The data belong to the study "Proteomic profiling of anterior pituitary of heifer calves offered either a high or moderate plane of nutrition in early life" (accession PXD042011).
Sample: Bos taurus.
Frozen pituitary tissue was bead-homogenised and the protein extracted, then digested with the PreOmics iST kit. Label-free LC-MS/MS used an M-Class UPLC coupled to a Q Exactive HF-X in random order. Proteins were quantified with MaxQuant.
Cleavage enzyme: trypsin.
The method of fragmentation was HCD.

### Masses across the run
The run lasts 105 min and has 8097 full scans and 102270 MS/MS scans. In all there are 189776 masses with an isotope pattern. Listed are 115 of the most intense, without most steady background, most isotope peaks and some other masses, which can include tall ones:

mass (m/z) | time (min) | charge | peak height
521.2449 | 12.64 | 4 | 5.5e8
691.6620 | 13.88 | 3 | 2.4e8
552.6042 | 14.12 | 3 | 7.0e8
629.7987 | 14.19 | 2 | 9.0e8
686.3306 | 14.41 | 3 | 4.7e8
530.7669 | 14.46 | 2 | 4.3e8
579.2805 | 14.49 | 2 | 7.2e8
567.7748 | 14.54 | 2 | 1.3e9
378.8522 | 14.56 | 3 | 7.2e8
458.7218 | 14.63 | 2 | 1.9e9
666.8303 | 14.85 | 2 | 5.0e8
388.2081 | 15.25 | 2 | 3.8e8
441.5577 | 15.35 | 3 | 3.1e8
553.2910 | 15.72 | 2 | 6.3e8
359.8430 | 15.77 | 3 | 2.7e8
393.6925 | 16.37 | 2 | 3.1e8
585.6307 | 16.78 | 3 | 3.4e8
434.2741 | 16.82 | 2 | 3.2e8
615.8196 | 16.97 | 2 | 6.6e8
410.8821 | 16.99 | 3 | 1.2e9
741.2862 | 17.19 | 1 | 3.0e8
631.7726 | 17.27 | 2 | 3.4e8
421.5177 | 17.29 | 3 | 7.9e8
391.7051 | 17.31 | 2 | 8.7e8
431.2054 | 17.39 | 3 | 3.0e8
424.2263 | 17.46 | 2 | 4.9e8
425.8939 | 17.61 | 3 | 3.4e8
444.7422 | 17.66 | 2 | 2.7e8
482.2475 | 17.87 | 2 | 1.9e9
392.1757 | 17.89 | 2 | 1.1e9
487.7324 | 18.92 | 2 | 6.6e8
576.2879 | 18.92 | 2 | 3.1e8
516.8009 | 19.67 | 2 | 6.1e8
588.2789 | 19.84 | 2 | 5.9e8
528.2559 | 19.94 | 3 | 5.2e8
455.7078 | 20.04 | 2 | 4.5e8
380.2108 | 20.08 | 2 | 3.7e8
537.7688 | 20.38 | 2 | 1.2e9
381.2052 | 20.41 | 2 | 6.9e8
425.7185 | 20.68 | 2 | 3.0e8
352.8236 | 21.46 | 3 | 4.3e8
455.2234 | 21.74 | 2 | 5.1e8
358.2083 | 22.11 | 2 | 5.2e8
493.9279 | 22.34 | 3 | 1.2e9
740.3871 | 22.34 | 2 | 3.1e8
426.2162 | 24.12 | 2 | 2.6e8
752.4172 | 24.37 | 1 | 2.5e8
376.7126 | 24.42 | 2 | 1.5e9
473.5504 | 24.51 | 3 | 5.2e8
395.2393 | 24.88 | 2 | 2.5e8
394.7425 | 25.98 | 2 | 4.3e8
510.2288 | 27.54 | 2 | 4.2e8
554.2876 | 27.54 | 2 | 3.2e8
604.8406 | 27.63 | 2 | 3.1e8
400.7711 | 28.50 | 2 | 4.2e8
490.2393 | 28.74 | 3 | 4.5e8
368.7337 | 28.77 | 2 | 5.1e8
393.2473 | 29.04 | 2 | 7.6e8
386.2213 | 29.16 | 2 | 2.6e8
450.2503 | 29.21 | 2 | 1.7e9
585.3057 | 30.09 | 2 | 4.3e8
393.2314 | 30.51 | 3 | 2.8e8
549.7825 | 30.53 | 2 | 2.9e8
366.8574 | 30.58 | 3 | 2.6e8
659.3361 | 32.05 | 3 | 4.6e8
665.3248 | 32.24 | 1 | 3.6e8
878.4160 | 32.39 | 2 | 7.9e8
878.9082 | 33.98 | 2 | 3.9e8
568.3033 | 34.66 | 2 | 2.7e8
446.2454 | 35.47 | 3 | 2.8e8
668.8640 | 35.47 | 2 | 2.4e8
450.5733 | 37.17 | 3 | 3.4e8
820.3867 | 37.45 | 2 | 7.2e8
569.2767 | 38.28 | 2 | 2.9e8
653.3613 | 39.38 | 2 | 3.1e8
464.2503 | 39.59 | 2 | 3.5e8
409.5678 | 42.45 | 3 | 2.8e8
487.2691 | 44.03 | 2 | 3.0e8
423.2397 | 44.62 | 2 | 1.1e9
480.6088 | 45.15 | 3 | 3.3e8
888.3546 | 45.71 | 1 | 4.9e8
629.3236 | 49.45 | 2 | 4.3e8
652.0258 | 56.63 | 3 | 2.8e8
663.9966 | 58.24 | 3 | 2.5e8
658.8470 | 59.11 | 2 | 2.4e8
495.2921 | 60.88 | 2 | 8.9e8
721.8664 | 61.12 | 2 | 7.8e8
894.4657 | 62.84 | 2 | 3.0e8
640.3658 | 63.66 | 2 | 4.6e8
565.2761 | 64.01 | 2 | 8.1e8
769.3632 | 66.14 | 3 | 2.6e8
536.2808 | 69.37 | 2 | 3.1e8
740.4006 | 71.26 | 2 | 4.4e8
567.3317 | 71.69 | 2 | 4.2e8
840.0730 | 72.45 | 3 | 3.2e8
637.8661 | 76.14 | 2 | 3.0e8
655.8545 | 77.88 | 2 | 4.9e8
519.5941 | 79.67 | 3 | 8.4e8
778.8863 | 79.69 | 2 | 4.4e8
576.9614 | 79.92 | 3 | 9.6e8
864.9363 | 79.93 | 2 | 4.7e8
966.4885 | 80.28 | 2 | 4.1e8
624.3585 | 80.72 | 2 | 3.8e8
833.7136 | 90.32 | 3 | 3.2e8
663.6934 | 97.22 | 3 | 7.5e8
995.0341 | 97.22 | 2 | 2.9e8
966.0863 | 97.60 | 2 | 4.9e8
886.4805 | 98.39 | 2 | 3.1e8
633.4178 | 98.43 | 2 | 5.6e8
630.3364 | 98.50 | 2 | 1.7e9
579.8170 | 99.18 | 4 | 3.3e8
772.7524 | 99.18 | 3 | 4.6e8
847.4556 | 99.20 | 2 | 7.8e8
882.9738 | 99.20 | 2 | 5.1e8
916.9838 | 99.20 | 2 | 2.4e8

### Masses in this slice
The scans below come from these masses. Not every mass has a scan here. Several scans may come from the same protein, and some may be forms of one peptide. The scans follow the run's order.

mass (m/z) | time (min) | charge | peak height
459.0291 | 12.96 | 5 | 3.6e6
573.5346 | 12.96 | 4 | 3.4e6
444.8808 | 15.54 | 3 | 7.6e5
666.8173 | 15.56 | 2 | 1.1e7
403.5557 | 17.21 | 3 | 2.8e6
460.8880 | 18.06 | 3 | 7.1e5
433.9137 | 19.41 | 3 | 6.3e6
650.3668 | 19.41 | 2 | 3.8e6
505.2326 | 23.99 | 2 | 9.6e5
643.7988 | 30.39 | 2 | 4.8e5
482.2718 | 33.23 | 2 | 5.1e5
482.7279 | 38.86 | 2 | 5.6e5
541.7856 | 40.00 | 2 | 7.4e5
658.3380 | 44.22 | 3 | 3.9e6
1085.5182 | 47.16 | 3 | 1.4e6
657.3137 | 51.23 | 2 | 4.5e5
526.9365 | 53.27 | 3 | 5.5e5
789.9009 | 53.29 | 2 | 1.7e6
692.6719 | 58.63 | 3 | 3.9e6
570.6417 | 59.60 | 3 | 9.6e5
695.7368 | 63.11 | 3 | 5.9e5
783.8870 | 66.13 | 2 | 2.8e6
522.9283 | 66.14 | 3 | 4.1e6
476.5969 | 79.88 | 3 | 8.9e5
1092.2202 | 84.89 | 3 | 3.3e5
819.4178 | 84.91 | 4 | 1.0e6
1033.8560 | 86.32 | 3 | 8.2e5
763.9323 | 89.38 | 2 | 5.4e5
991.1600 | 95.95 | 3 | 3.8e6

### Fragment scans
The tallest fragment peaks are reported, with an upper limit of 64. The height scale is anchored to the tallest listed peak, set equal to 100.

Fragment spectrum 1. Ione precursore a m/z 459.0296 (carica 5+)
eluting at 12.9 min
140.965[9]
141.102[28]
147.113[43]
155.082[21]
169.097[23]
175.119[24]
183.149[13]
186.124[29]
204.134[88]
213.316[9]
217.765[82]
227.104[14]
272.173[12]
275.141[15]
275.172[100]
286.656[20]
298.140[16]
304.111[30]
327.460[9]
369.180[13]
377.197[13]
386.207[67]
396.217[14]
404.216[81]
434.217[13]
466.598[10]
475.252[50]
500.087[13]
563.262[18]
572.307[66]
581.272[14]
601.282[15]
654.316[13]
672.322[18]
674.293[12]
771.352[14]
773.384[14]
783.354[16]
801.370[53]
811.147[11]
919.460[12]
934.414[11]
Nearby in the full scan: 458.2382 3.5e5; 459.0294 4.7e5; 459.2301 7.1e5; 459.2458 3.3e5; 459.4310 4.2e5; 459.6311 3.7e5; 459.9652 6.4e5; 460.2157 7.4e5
Sequence: EGKHEPLQPAAHHSAEPAEAGK - high, 90%
Protein: Methyl-CpG-binding protein 2 (MECP2, A0AAA9RUJ0)
Fragment assignments: 275.172 (y(3)), 204.134 (y(2)), 404.216 (y(4)), 386.207 (y(4)-H2O), 572.307 (y(6)), 475.252 (y(5)), 147.113 (y(1)), 186.124 (y(2)-H2O), 141.102 (internal-PA-CO), 169.097 (internal-PA), 286.656 (y(6)(2+)), 563.262 (b(5)-H2O), 298.140 (b(3)-NH3), 601.282 (internal-PAAHHS), 581.272 (b(5)), 227.104 (internal-EP), 369.180 (internal-AEPA), 434.217 (b(4)-H2O), 377.197 (internal-PAAH), 919.460 (b(8))

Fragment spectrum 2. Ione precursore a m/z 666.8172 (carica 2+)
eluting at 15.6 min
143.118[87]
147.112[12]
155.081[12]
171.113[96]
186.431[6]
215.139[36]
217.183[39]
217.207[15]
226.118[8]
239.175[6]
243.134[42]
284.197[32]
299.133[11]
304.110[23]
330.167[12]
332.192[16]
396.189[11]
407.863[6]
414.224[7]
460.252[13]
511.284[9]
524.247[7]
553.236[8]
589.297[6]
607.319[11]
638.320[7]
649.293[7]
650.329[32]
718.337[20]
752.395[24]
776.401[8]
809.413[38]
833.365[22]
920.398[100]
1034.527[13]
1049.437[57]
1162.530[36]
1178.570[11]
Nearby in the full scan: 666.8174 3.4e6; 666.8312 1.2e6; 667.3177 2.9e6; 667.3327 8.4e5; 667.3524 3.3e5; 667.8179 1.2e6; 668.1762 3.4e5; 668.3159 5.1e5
Sequence: AVLESDEEQGQK - very high, 99%
Protein: Secernin-1 (SCRN1, P83939)
Fragment assignments: 920.398 (y(8)), 171.113 (b(2)), 143.118 (a(2)), 1049.437 (y(9)), 243.134 (internal-LE), 1162.530 (y(10)), 215.139 (internal-LE-CO), 284.197 (b(3)), 833.365 (y(7)), 718.337 (y(6)), 332.192 (y(3)), 460.252 (y(4)), 147.112 (y(1)), 330.167 (internal-LES), 589.297 (y(5))

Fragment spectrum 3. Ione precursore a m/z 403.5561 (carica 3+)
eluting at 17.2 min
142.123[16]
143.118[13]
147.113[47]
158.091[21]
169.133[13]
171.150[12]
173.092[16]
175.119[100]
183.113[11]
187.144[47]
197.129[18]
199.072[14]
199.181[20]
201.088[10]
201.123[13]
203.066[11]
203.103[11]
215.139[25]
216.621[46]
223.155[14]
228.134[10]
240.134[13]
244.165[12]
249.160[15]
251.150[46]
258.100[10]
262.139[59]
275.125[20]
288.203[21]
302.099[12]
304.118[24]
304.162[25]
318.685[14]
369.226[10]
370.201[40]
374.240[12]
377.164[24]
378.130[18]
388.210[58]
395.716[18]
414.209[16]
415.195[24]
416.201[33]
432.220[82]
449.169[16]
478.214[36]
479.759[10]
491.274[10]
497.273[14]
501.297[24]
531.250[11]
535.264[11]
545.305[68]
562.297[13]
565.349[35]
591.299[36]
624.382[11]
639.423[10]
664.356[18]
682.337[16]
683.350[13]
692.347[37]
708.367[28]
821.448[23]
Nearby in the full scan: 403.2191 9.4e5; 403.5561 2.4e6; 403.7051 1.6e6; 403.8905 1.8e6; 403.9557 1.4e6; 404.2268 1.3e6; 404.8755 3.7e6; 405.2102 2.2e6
Sequence: LHHLYIQER - very high, 99%
Protein: Calpain-6 (CAPN6, E1BJ18)
Fragment assignments: 175.119 (y(1)), 432.220 (y(3)), 545.305 (y(4)), 388.210 (b(3)), 251.150 (b(2)), 370.201 (b(3)-H2O), 708.367 (y(5)), 304.162 (y(2)), 501.297 (b(4)), 415.195 (y(3)-NH3), 821.448 (y(6)), 158.091 (y(1)-NH3), 664.356 (b(5)), 414.209 (y(3)-H2O), 223.155 (a(2)), 479.759 (y(7)(2+))

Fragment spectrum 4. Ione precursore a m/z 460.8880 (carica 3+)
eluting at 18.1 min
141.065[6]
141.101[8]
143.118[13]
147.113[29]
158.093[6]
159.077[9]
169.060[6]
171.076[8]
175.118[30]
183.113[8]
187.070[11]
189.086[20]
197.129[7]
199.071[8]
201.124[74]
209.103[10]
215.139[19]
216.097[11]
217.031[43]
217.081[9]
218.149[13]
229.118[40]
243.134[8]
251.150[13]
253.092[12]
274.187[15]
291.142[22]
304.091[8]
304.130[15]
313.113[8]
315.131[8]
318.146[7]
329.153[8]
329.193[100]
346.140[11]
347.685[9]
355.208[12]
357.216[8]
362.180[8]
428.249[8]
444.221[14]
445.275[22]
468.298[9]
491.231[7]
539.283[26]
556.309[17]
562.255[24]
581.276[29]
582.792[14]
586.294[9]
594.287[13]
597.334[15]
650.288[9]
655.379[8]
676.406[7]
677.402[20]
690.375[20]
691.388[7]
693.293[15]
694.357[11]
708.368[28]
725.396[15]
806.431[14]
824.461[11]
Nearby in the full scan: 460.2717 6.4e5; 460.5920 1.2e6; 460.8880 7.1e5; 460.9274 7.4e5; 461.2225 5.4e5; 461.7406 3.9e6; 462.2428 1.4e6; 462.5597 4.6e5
Sequence: none found
A peptide near this m/z would explain some peaks: KLDAQVQELHAK [z=3] - 147.113 (y(1)), 218.149 (y(2)), 355.208 (y(3)), 357.216 (b(3)), 428.249 (b(4)), 556.309 (b(5)), 597.334 (y(5)), 655.379 (b(6)), 725.396 (y(6)), 824.461 (y(7))

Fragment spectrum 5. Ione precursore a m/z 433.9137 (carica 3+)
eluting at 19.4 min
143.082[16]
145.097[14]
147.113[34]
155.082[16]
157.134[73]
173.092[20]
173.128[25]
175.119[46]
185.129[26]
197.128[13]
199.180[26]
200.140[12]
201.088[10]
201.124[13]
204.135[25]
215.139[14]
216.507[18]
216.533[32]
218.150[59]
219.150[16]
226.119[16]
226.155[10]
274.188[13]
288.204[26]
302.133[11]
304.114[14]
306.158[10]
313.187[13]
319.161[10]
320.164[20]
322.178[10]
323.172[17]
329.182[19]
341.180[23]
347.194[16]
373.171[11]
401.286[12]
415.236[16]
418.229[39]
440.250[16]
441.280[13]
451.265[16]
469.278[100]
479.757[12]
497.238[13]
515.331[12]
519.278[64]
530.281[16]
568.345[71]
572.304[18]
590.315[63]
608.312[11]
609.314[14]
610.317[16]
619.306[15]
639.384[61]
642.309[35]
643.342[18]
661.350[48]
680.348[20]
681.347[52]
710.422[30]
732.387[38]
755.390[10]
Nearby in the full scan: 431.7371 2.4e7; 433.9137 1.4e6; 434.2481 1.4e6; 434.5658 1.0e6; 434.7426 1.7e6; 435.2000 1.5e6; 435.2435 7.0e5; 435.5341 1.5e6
Sequence: KPGSVVAAATAEAK - very high, 99%
Protein: Methyl-CpG-binding protein 2 (MECP2, A0AAA9RUJ0)
Fragment assignments: 469.278 (b(5)), 568.345 (b(6)), 519.278 (y(5)), 590.315 (y(6)), 639.384 (b(7)), 218.150 (y(2)), 661.350 (y(7)), 418.229 (y(4)), 732.387 (y(8)), 147.113 (y(1)), 710.422 (b(8)), 341.180 (internal-PGSV), 173.092 (internal-AT), 329.182 (y(3)-H2O), 643.342 (y(7)-H2O), 572.304 (y(6)-H2O), 451.265 (b(5)-H2O), 440.250 (internal-PGSVV), 143.082 (internal-AA), 347.194 (y(3)), 155.082 (internal-PG), 145.097 (internal-AT-CO), 441.280 (a(5)), 201.124 (y(2)-NH3), 313.187 (internal-VAAA), 200.140 (y(2)-H2O), 373.171 (internal-ATAE), 302.133 (internal-TAE), 226.155 (b(2)), 201.088 (internal-AE)

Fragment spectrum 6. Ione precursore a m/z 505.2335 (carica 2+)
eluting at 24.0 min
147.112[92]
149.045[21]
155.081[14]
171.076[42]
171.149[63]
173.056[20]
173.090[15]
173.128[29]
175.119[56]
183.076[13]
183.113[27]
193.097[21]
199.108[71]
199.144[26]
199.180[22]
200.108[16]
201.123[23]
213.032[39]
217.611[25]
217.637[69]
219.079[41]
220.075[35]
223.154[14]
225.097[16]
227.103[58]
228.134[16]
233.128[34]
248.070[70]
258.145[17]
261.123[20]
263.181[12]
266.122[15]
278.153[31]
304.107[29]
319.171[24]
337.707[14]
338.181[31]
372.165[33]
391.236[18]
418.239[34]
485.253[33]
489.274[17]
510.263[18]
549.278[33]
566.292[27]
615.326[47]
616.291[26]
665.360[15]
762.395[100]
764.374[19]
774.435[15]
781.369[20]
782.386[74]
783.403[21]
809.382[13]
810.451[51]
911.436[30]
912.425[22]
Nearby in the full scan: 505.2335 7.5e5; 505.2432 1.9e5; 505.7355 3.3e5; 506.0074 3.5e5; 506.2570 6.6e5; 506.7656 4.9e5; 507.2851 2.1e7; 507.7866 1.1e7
Sequence: SC[+57.0215]FSHLMK - high, 95%
Protein: Mannose-6-phosphate isomerase (MPI, Q3SZI0)
Fragment assignments: 762.395 (y(6)), 147.112 (y(1)), 248.070 (b(2)), 615.326 (y(5)), 220.075 (a(2)), 372.165 (internal-FSH), 485.253 (internal-FSHL), 278.153 (y(2)), 338.181 (internal-SHL), 261.123 (y(2)-NH3), 391.236 (y(3))

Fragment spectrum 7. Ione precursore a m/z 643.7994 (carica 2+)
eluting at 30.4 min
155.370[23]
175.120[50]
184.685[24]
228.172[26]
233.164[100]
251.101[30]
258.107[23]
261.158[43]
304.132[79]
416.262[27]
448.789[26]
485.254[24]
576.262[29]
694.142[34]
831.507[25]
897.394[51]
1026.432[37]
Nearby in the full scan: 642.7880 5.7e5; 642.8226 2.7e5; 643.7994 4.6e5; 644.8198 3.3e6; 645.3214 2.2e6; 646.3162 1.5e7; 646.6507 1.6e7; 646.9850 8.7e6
Sequence: FLESYAADNEK - high, 90%
Protein: UPF3B regulator of nonsense mediated mRNA decay (UPF3B, A0AAA9SYT0)
Fragment assignments: 233.164 (a(2)), 897.394 (b(8)), 261.158 (b(2)), 1026.432 (y(9)), 576.262 (y(5)), 258.107 (internal-AAD)

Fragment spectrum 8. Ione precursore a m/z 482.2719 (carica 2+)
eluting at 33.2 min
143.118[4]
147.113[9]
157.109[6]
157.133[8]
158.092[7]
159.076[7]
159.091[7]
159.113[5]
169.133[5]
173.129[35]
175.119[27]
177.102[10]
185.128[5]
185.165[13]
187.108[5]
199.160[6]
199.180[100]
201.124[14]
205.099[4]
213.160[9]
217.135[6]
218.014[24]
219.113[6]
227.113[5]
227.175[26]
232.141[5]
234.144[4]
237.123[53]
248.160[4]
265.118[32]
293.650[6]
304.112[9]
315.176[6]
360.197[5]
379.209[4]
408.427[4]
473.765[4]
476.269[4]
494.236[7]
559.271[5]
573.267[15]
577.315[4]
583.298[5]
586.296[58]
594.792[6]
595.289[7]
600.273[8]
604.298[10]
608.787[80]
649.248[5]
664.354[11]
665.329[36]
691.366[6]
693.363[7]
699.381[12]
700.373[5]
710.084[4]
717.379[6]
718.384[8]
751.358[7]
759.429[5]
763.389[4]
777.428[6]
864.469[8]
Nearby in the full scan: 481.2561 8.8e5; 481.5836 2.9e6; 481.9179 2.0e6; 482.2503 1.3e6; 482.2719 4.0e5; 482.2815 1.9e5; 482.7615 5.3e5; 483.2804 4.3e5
Sequence: VSISSLETK - high, 90%
Protein: A-kinase anchoring protein 9 (AKAP9, A0A3Q1MK49)
Fragment assignments: 664.354 (y(6)), 147.113 (y(1)), 864.469 (y(8)), 777.428 (y(7)), 159.113 (a(2)), 187.108 (b(2)), 759.429 (y(7)-H2O), 473.765 (precursor-NH3(2+)), 248.160 (y(2)), 577.315 (y(5))

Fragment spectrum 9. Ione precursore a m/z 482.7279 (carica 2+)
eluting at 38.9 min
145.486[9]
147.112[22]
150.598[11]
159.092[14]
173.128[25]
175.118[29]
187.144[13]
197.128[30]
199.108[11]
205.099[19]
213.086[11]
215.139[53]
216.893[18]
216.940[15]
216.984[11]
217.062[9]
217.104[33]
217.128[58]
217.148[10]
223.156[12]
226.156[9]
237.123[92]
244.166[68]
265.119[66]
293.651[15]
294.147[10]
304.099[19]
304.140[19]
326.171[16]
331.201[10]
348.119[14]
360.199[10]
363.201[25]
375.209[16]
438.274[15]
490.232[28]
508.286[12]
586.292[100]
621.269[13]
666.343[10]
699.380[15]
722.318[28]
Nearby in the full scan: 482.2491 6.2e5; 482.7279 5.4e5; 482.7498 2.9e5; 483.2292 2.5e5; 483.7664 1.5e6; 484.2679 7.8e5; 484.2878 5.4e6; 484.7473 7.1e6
Sequence: ELTMDMPK - very high, 99%
Protein: Calpain-6 (CAPN6, E1BJ18)
Fragment assignments: 244.166 (y(2)), 215.139 (a(2)), 490.232 (y(4)), 722.318 (y(6)), 147.112 (y(1)), 375.209 (y(3)), 326.171 (b(3)-H2O), 348.119 (internal-TMD), 621.269 (y(5)), 226.156 (y(2)-H2O)

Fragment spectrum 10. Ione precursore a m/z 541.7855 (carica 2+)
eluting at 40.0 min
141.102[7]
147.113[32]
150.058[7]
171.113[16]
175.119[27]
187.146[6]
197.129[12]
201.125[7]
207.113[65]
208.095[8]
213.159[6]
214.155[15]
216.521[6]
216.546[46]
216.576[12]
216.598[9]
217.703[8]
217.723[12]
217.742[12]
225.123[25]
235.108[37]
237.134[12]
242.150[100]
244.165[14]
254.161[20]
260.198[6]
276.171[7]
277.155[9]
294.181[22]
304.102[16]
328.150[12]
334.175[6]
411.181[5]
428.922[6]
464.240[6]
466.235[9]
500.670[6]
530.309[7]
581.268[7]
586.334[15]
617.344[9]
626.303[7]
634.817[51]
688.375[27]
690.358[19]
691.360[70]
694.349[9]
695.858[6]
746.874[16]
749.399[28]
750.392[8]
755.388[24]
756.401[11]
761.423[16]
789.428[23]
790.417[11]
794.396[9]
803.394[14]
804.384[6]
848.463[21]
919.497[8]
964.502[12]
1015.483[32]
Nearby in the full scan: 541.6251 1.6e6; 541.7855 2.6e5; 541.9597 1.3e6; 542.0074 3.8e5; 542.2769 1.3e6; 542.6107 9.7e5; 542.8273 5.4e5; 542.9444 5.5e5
Sequence: YAVYNLSPR - very high, 99%
Protein: Cyclin-G-associated kinase (GAK, F1MIB2)
Fragment assignments: 207.113 (a(2)), 235.108 (b(2)), 749.399 (y(6)), 175.119 (y(1)), 848.463 (y(7)), 254.161 (y(2)-H2O), 586.334 (y(5)), 919.497 (y(8)), 334.175 (b(3))

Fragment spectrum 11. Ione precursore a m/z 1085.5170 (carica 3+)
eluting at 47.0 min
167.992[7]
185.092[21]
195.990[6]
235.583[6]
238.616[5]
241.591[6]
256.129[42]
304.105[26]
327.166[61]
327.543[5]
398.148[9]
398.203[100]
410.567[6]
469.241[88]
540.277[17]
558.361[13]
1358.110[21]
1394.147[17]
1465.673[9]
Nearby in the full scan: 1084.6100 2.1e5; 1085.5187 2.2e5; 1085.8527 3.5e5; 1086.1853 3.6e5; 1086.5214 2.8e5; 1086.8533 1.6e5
Sequence: [+42.0106]-AAAAAAAPSGGGGGGEEERLEEKSEEQDLQGLK - low, 60%
Protein: Methyl-CpG-binding protein 2 (MECP2, A0AAA9RUJ0), if the peptide is right
Fragment assignments: 398.203 (b(5)), 469.241 (b(6)), 327.166 (b(4)), 256.129 (b(3)), 185.092 (b(2)), 540.277 (b(7)), 558.361 (y(5))

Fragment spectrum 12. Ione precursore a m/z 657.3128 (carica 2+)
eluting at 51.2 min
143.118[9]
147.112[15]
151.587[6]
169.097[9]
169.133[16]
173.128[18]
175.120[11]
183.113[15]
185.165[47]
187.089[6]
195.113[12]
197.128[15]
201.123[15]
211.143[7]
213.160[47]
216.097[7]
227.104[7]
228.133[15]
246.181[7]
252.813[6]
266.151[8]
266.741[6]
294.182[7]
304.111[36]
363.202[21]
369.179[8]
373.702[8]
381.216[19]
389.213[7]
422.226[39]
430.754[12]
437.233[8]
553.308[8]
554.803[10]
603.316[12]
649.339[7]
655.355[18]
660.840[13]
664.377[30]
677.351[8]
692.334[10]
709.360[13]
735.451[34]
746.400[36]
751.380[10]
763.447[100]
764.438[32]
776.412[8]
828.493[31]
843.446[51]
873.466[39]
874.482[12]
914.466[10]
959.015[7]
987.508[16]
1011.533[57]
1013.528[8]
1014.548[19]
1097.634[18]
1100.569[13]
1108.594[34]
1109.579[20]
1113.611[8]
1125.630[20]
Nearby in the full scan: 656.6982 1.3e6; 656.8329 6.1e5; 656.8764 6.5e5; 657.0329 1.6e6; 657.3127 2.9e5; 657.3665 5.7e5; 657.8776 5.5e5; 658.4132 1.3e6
Sequence: unknown
A peptide near this m/z would explain some peaks: VPERAPLPPPAPPQFQAR [z=3] - 175.120 (y(1)), 197.128 (b(2)), 553.308 (b(5)), 649.339 (y(5)), 763.447 (b(7)), 843.446 (y(7)), 1011.533 (y(9)), 1108.594 (y(10))

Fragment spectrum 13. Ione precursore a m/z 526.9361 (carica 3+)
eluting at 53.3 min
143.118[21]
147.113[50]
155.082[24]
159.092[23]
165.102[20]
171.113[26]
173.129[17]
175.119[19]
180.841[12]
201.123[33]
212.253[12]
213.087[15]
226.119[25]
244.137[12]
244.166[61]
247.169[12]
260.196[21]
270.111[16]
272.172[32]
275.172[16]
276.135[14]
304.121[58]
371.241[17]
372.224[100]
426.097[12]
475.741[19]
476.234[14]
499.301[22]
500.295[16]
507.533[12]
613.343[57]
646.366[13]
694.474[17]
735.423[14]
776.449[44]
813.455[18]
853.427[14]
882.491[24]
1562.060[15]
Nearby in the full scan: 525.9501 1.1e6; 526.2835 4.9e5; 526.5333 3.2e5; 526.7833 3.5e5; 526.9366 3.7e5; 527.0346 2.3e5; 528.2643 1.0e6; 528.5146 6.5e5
Sequence: VEC[+57.0215]TYISINQVPR - very high, 99%
Protein: Secernin-1 (SCRN1, P83939)
Fragment assignments: 613.343 (y(5)), 201.123 (a(2)), 272.172 (y(2)), 499.301 (y(4)), 175.119 (y(1)), 813.455 (y(7)), 371.241 (y(3))

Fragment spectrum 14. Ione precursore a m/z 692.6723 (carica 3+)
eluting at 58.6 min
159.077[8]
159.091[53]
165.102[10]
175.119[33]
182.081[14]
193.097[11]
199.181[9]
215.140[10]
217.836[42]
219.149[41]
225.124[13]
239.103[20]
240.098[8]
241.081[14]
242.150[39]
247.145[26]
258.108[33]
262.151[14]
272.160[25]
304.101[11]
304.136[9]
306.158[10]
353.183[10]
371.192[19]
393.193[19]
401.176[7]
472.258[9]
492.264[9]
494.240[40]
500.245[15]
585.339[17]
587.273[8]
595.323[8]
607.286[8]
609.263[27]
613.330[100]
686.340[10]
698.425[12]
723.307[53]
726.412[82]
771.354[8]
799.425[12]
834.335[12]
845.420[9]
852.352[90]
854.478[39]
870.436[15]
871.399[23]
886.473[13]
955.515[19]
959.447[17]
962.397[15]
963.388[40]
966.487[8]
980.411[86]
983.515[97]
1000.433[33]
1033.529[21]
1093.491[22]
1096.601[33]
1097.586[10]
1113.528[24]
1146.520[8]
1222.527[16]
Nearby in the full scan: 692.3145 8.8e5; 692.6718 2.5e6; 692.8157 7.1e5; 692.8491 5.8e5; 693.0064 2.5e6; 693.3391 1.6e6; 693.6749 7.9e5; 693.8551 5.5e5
Sequence: ERDVILQELQENDTSMR - very high, 99%
Protein: Cytochrome b-c1 complex subunit 1, mitochondrial (UQCRC1, P31800)
Fragment assignments: 613.330 (b(5)), 983.515 (b(8)), 852.352 (y(7)), 980.411 (y(8)), 726.412 (b(6)), 723.307 (y(6)), 494.240 (y(4)), 963.388 (y(8)-NH3), 854.478 (b(7)), 242.150 (internal-LQ), 258.108 (internal-QE), 1096.601 (b(9)), 175.119 (y(1)), 609.263 (y(5)), 1093.491 (y(9)), 371.192 (internal-LQE), 393.193 (y(3)), 955.515 (a(8)), 585.339 (a(5)), 1222.527 (y(10)), 500.245 (b(4)), 962.397 (y(8)-H2O), 834.335 (y(7)-H2O), 353.183 (internal-LQE-H2O), 306.158 (y(2)), 492.264 (b(8)(2+)), 595.323 (b(5)-H2O), 966.487 (b(8)-NH3), 240.098 (internal-QE-H2O), 401.176 (b(3))

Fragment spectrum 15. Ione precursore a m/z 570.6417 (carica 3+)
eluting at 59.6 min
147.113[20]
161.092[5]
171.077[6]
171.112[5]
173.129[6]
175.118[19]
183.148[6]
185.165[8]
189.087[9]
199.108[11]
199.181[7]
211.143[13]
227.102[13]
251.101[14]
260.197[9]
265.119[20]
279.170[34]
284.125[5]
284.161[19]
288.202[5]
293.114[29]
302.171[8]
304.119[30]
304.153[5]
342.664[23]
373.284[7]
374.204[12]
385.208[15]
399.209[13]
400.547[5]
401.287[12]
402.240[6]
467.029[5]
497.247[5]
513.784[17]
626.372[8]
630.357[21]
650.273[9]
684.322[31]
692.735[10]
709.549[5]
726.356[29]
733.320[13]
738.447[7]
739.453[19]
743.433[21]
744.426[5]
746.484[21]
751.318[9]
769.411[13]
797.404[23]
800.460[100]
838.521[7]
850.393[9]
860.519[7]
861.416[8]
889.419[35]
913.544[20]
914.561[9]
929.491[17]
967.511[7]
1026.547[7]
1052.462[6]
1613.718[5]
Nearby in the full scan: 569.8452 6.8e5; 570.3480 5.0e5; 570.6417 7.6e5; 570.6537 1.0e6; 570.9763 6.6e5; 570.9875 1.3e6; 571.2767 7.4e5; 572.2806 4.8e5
Sequence: KYDNETVNPYLIIK - high, 90%
Protein: Calpain-6 (CAPN6, E1BJ18)
Fragment assignments: 746.484 (y(6)), 147.113 (y(1)), 733.320 (b(6)-H2O), 650.273 (b(5)), 850.393 (b(7)), 751.318 (b(6)), 260.197 (y(2)), 373.284 (y(3)), 860.519 (y(7))
Probably mixed in: FRHENIIGINDIIR [z=3] - 175.118 (y(1)), 288.202 (y(2)), 401.287 (y(3)), 630.357 (y(5)), 684.322 (b(5)), 797.404 (b(6)), 800.460 (y(7)), 913.544 (y(8)), 967.511 (b(8))

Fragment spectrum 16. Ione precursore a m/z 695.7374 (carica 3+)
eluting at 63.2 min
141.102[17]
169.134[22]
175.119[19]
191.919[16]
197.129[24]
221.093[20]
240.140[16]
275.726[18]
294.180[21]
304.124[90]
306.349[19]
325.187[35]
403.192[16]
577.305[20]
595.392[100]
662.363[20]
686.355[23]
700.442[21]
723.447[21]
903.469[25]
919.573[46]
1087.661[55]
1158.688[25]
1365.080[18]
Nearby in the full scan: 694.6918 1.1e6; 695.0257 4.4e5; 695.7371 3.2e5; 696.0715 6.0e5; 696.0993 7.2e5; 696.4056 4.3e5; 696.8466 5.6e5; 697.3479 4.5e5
Sequence: AGPPVPASHIAPAPVQPPLIR - high, 90%
Protein: AT-rich interaction domain 1A (ARID1A, A0A3Q1M2B9)
Fragment assignments: 595.392 (y(5)), 1087.661 (y(10)), 919.573 (y(8)), 325.187 (internal-PVQ), 1158.688 (y(11)), 723.447 (y(6)), 294.180 (internal-PPV), 577.305 (internal-PASHIA), 175.119 (y(1))

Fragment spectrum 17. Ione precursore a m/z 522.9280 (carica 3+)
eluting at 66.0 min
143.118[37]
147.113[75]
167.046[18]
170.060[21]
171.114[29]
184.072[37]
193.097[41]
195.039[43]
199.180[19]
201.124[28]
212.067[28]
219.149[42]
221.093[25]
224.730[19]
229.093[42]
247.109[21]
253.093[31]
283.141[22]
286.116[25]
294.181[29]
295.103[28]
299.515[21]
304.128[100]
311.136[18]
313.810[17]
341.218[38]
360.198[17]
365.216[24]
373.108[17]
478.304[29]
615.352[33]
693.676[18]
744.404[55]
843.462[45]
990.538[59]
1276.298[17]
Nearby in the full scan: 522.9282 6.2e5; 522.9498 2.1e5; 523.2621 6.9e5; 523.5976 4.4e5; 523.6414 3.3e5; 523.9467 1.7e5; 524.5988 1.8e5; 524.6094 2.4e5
Sequence: NNGAGYFVEHLAFK - very high, 99%
Protein: Cytochrome b-c1 complex subunit 1, mitochondrial (UQCRC1, P31800)
Fragment assignments: 147.113 (y(1)), 990.538 (y(8)), 744.404 (y(6)), 843.462 (y(7)), 229.093 (b(2)), 615.352 (y(5)), 478.304 (y(4)), 294.181 (y(2)), 212.067 (b(2)-NH3), 286.116 (b(3)), 365.216 (y(3))

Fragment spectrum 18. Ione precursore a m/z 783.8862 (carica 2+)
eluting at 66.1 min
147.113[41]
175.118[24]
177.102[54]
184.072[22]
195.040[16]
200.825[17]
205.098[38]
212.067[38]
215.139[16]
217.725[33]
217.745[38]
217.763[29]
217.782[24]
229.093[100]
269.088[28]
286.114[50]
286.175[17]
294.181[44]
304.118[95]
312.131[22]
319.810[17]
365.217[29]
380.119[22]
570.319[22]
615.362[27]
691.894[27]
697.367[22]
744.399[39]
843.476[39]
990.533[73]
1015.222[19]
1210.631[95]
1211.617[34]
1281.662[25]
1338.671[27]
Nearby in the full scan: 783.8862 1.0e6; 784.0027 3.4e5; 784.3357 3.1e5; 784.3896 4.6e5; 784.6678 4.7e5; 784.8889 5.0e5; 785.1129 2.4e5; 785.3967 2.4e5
The same neutral mass as scan 17, in a different charge state and at about the same time. Recurring here: scan 17's b(3), y(1), y(2), y(3), y(5), y(6), y(7) and y(8).
Sequence: NNGAGYFVEHLAFK - very high, 99%
Protein: Cytochrome b-c1 complex subunit 1, mitochondrial (UQCRC1, P31800)
Fragment assignments: 229.093 (b(2)), 1210.631 (y(10)), 990.533 (y(8)), 286.114 (b(3)), 294.181 (y(2)), 147.113 (y(1)), 744.399 (y(6)), 843.476 (y(7)), 212.067 (b(2)-NH3), 365.217 (y(3)), 269.088 (b(3)-NH3), 615.362 (y(5)), 1338.671 (y(12)), 1281.662 (y(11))

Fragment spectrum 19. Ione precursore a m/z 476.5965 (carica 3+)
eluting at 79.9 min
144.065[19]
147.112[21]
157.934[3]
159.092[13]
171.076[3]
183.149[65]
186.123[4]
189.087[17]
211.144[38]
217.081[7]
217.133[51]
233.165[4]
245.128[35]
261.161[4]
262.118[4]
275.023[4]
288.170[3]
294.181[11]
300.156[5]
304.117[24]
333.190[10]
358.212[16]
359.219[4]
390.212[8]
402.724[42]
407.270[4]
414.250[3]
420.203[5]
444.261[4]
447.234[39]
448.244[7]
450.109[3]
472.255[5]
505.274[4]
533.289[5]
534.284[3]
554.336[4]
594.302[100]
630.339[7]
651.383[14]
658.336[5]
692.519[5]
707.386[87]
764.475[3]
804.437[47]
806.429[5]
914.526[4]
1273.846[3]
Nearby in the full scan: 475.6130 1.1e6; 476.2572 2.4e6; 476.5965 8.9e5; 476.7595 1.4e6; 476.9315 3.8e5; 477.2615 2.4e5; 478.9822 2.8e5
Sequence: DTFNGKLPFLFK as its M+1 isotope - high, 90%
Protein: Mannose-6-phosphate isomerase (MPI, Q3SZI0)
Fragment assignments: 147.112 (y(1)), 189.087 (a(2)), 651.383 (y(5)), 294.181 (y(2)), 217.081 (b(2)), 407.270 (y(3)), 554.336 (y(4)), 764.475 (y(6))

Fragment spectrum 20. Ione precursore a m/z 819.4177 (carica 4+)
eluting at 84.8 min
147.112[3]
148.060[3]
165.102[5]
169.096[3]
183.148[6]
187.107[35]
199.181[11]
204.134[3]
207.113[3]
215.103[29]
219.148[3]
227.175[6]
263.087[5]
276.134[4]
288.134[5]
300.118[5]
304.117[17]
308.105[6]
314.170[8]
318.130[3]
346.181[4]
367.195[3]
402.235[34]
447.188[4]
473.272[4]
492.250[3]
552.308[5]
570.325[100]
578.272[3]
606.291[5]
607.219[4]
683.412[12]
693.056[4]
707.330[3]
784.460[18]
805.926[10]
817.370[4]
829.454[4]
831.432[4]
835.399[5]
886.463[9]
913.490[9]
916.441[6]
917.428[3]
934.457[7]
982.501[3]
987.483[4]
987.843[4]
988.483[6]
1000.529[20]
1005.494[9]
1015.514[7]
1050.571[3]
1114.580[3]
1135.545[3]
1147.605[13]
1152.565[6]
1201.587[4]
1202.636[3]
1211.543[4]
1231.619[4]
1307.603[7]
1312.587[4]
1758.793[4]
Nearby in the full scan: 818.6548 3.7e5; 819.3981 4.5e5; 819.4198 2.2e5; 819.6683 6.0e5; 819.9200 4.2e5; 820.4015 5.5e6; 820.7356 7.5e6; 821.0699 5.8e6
Sequence: DVVFNYLHATAFQGTPLAQSVEGPSENVRK - high, 90%
Protein: Cytochrome b-c1 complex subunit 1, mitochondrial (UQCRC1, P31800)
Fragment assignments: 187.107 (a(2)), 215.103 (b(2)), 805.926 (y(15)(2+)), 886.463 (y(8)), 314.170 (b(3)), 1015.514 (y(9)), 988.483 (b(8)), 829.454 (y(7)), 987.843 (y(27)(3+)), 1231.619 (b(11)), 147.112 (y(1)), 1114.580 (y(10))
Probably mixed in: YSIQNTQVAFC[+57.0215]FSETIPAPTGK [z=3] - 204.134 (y(2)), 402.235 (y(4)), 473.272 (y(5)), 570.325 (y(6)), 707.330 (b(6)), 784.460 (y(8)), 934.457 (b(8)), 1000.529 (y(10)), 1005.494 (b(9)), 1152.565 (b(10))

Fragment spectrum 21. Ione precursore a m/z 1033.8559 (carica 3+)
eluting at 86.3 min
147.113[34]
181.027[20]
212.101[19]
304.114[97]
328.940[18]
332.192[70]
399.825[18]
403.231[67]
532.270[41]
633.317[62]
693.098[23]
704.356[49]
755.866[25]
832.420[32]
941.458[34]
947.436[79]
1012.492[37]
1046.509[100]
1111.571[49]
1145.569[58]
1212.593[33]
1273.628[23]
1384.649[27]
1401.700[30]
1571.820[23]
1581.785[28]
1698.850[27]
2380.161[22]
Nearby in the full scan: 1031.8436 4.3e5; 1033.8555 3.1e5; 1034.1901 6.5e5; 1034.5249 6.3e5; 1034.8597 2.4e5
Sequence: KQVEGAAQEAVTSAGTAVQQVVDQATEAGQK - very high, 99%
Protein: Adiposis regulatory factor (ADIRF, Q2NKR5)
Fragment assignments: 1046.509 (y(10)), 947.436 (y(9)), 332.192 (y(3)), 403.231 (y(4)), 633.317 (y(6)), 1145.569 (y(11)), 704.356 (y(7)), 1111.571 (b(11)), 532.270 (y(5)), 1012.492 (b(10)), 147.113 (y(1)), 941.458 (b(9)), 832.420 (y(8)), 1401.700 (y(13)), 1581.785 (b(17)-H2O), 1698.850 (b(18)), 1384.649 (y(13)-NH3), 755.866 (b(16)-H2O(2+)), 1571.820 (y(15)), 1273.628 (y(12))

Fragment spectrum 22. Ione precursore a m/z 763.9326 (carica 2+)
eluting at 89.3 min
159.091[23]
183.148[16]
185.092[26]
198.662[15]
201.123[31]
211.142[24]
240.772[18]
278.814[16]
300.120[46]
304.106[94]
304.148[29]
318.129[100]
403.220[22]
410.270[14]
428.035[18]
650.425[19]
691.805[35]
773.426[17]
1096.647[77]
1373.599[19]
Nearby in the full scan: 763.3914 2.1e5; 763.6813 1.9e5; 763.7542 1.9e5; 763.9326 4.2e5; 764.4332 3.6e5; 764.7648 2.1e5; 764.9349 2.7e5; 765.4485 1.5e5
Sequence: TTDIPIIVQVWNK - high, 90%
Protein: Calpain-6 (CAPN6, E1BJ18)
Fragment assignments: 318.129 (b(3)), 1096.647 (y(9)), 300.120 (b(3)-H2O), 185.092 (b(2)-H2O), 211.142 (internal-IP), 159.091 (imm. W), 650.425 (internal-PIIVQV), 773.426 (y(6)), 183.148 (internal-IP-CO)

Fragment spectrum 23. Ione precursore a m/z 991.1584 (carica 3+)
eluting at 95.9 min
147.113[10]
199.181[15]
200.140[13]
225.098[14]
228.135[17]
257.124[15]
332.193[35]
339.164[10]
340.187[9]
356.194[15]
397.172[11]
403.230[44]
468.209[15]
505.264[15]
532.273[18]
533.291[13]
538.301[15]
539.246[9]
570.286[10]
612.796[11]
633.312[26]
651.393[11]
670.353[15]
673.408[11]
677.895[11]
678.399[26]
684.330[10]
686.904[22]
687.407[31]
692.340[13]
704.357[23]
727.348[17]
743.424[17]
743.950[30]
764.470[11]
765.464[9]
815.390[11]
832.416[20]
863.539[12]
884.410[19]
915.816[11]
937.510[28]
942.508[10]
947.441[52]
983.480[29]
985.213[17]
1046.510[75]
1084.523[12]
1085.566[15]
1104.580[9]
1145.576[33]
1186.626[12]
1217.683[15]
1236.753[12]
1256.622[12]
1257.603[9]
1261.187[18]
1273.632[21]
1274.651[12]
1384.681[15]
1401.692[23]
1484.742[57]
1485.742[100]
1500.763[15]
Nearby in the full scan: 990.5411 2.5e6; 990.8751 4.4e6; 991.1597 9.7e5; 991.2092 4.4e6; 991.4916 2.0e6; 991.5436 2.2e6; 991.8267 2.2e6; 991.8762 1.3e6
Compared with scan 21, this peptide measures about 128.09 Da lighter. The peaks in common include that scan's y(6), y(7), y(8), y(9), y(10), y(11), y(12) and y(13). Moved by the same mass: scan 21's b(10) to 884.410 (b(9) here), b(11) to 983.480 (b(10) here).
Sequence: QVEGAAQEAVTSAGTAVQQVVDQATEAGQK - very high, 99%
Protein: Adiposis regulatory factor (ADIRF, Q2NKR5)
Fragment assignments: 1046.510 (y(10)), 947.441 (y(9)), 403.230 (y(4)), 332.193 (y(3)), 1145.576 (y(11)), 983.480 (b(10)), 633.312 (y(6)), 704.357 (y(7)), 1401.692 (y(13)), 1273.632 (y(12)), 832.416 (y(8)), 884.410 (b(9)), 532.273 (y(5)), 228.135 (b(2)), 356.194 (internal-VQQ), 468.209 (b(5)-NH3), 257.124 (internal-QQ), 1384.681 (y(13)-NH3), 1500.763 (y(14)), 692.340 (y(13)-H2O(2+)), 200.140 (a(2)), 1084.523 (b(11)), 1256.622 (y(12)-NH3), 815.390 (y(8)-NH3), 397.172 (b(4)-NH3), 684.330 (b(7)), 339.164 (b(3)-H2O), 147.113 (y(1)), 539.246 (b(6)-NH3)

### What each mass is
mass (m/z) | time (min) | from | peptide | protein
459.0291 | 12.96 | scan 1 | EGKHEPLQPAAHHSAEPAEAGK | MECP2
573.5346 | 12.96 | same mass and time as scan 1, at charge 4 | EGKHEPLQPAAHHSAEPAEAGK | MECP2
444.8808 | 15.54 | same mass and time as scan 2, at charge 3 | AVLESDEEQGQK | SCRN1
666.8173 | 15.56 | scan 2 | AVLESDEEQGQK | SCRN1
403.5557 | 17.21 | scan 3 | LHHLYIQER | CAPN6
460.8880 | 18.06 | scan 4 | unassigned | -
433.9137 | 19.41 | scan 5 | KPGSVVAAATAEAK | MECP2
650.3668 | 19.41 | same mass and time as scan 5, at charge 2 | KPGSVVAAATAEAK | MECP2
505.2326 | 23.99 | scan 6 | SC[+57.0215]FSHLMK | MPI
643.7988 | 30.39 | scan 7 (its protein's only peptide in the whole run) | FLESYAADNEK | UPF3B (rests on one peptide)
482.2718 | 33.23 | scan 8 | VSISSLETK | AKAP9
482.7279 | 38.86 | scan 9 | ELTMDMPK | CAPN6
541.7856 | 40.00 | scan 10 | YAVYNLSPR | GAK
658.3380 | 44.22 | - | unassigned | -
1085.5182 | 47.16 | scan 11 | [+42.0106]-AAAAAAAPSGGGGGGEEERLEEKSEEQDLQGLK (uncertain) | MECP2, if the peptide is right
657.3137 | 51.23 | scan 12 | unassigned | -
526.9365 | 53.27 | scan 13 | VEC[+57.0215]TYISINQVPR | SCRN1
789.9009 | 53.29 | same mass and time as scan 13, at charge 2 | VEC[+57.0215]TYISINQVPR | SCRN1
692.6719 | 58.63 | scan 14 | ERDVILQELQENDTSMR | UQCRC1
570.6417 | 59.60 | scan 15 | KYDNETVNPYLIIK | CAPN6
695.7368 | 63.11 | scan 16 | AGPPVPASHIAPAPVQPPLIR | ARID1A
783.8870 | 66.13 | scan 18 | NNGAGYFVEHLAFK | UQCRC1
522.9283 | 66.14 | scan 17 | NNGAGYFVEHLAFK | UQCRC1
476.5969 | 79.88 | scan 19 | DTFNGKLPFLFK as its M+1 isotope | MPI
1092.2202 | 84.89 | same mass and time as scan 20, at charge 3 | DVVFNYLHATAFQGTPLAQSVEGPSENVRK | UQCRC1
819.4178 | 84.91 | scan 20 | DVVFNYLHATAFQGTPLAQSVEGPSENVRK | UQCRC1
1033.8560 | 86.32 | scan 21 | KQVEGAAQEAVTSAGTAVQQVVDQATEAGQK | ADIRF
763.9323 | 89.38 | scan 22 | TTDIPIIVQVWNK | CAPN6
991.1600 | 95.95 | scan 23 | QVEGAAQEAVTSAGTAVQQVVDQATEAGQK | ADIRF

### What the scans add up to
- Scans 1 and 5: 2 peptides of Methyl-CpG-binding protein 2 (MECP2, A0AAA9RUJ0). These scans cover residues 52-73 and 283-296 of its 498 residues. Scan 11 may belong here too.
- Scans 2 and 13: 2 peptides of Secernin-1 (SCRN1, P83939). These scans cover residues 52-64 and 356-367 of its 414 residues.
- Scans 3, 9, 15 and 22: 4 peptides of Calpain-6 (CAPN6, E1BJ18). These scans cover residues 436-444, 496-503, 531-544 and 573-585 of its 641 residues.
- Scans 6 and 19: 2 peptides of Mannose-6-phosphate isomerase (MPI, Q3SZI0). These scans cover residues 88-99 and 196-203 of its 423 residues.
- Scans 14, 17, 18 and 20: 3 peptides of Cytochrome b-c1 complex subunit 1, mitochondrial (UQCRC1, P31800). These scans cover residues 86-99 and 164-210 of its 480 residues.
- Scans 21 and 23: 2 peptides of Adiposis regulatory factor (ADIRF, Q2NKR5). These scans cover residues 11-41 of its 76 residues.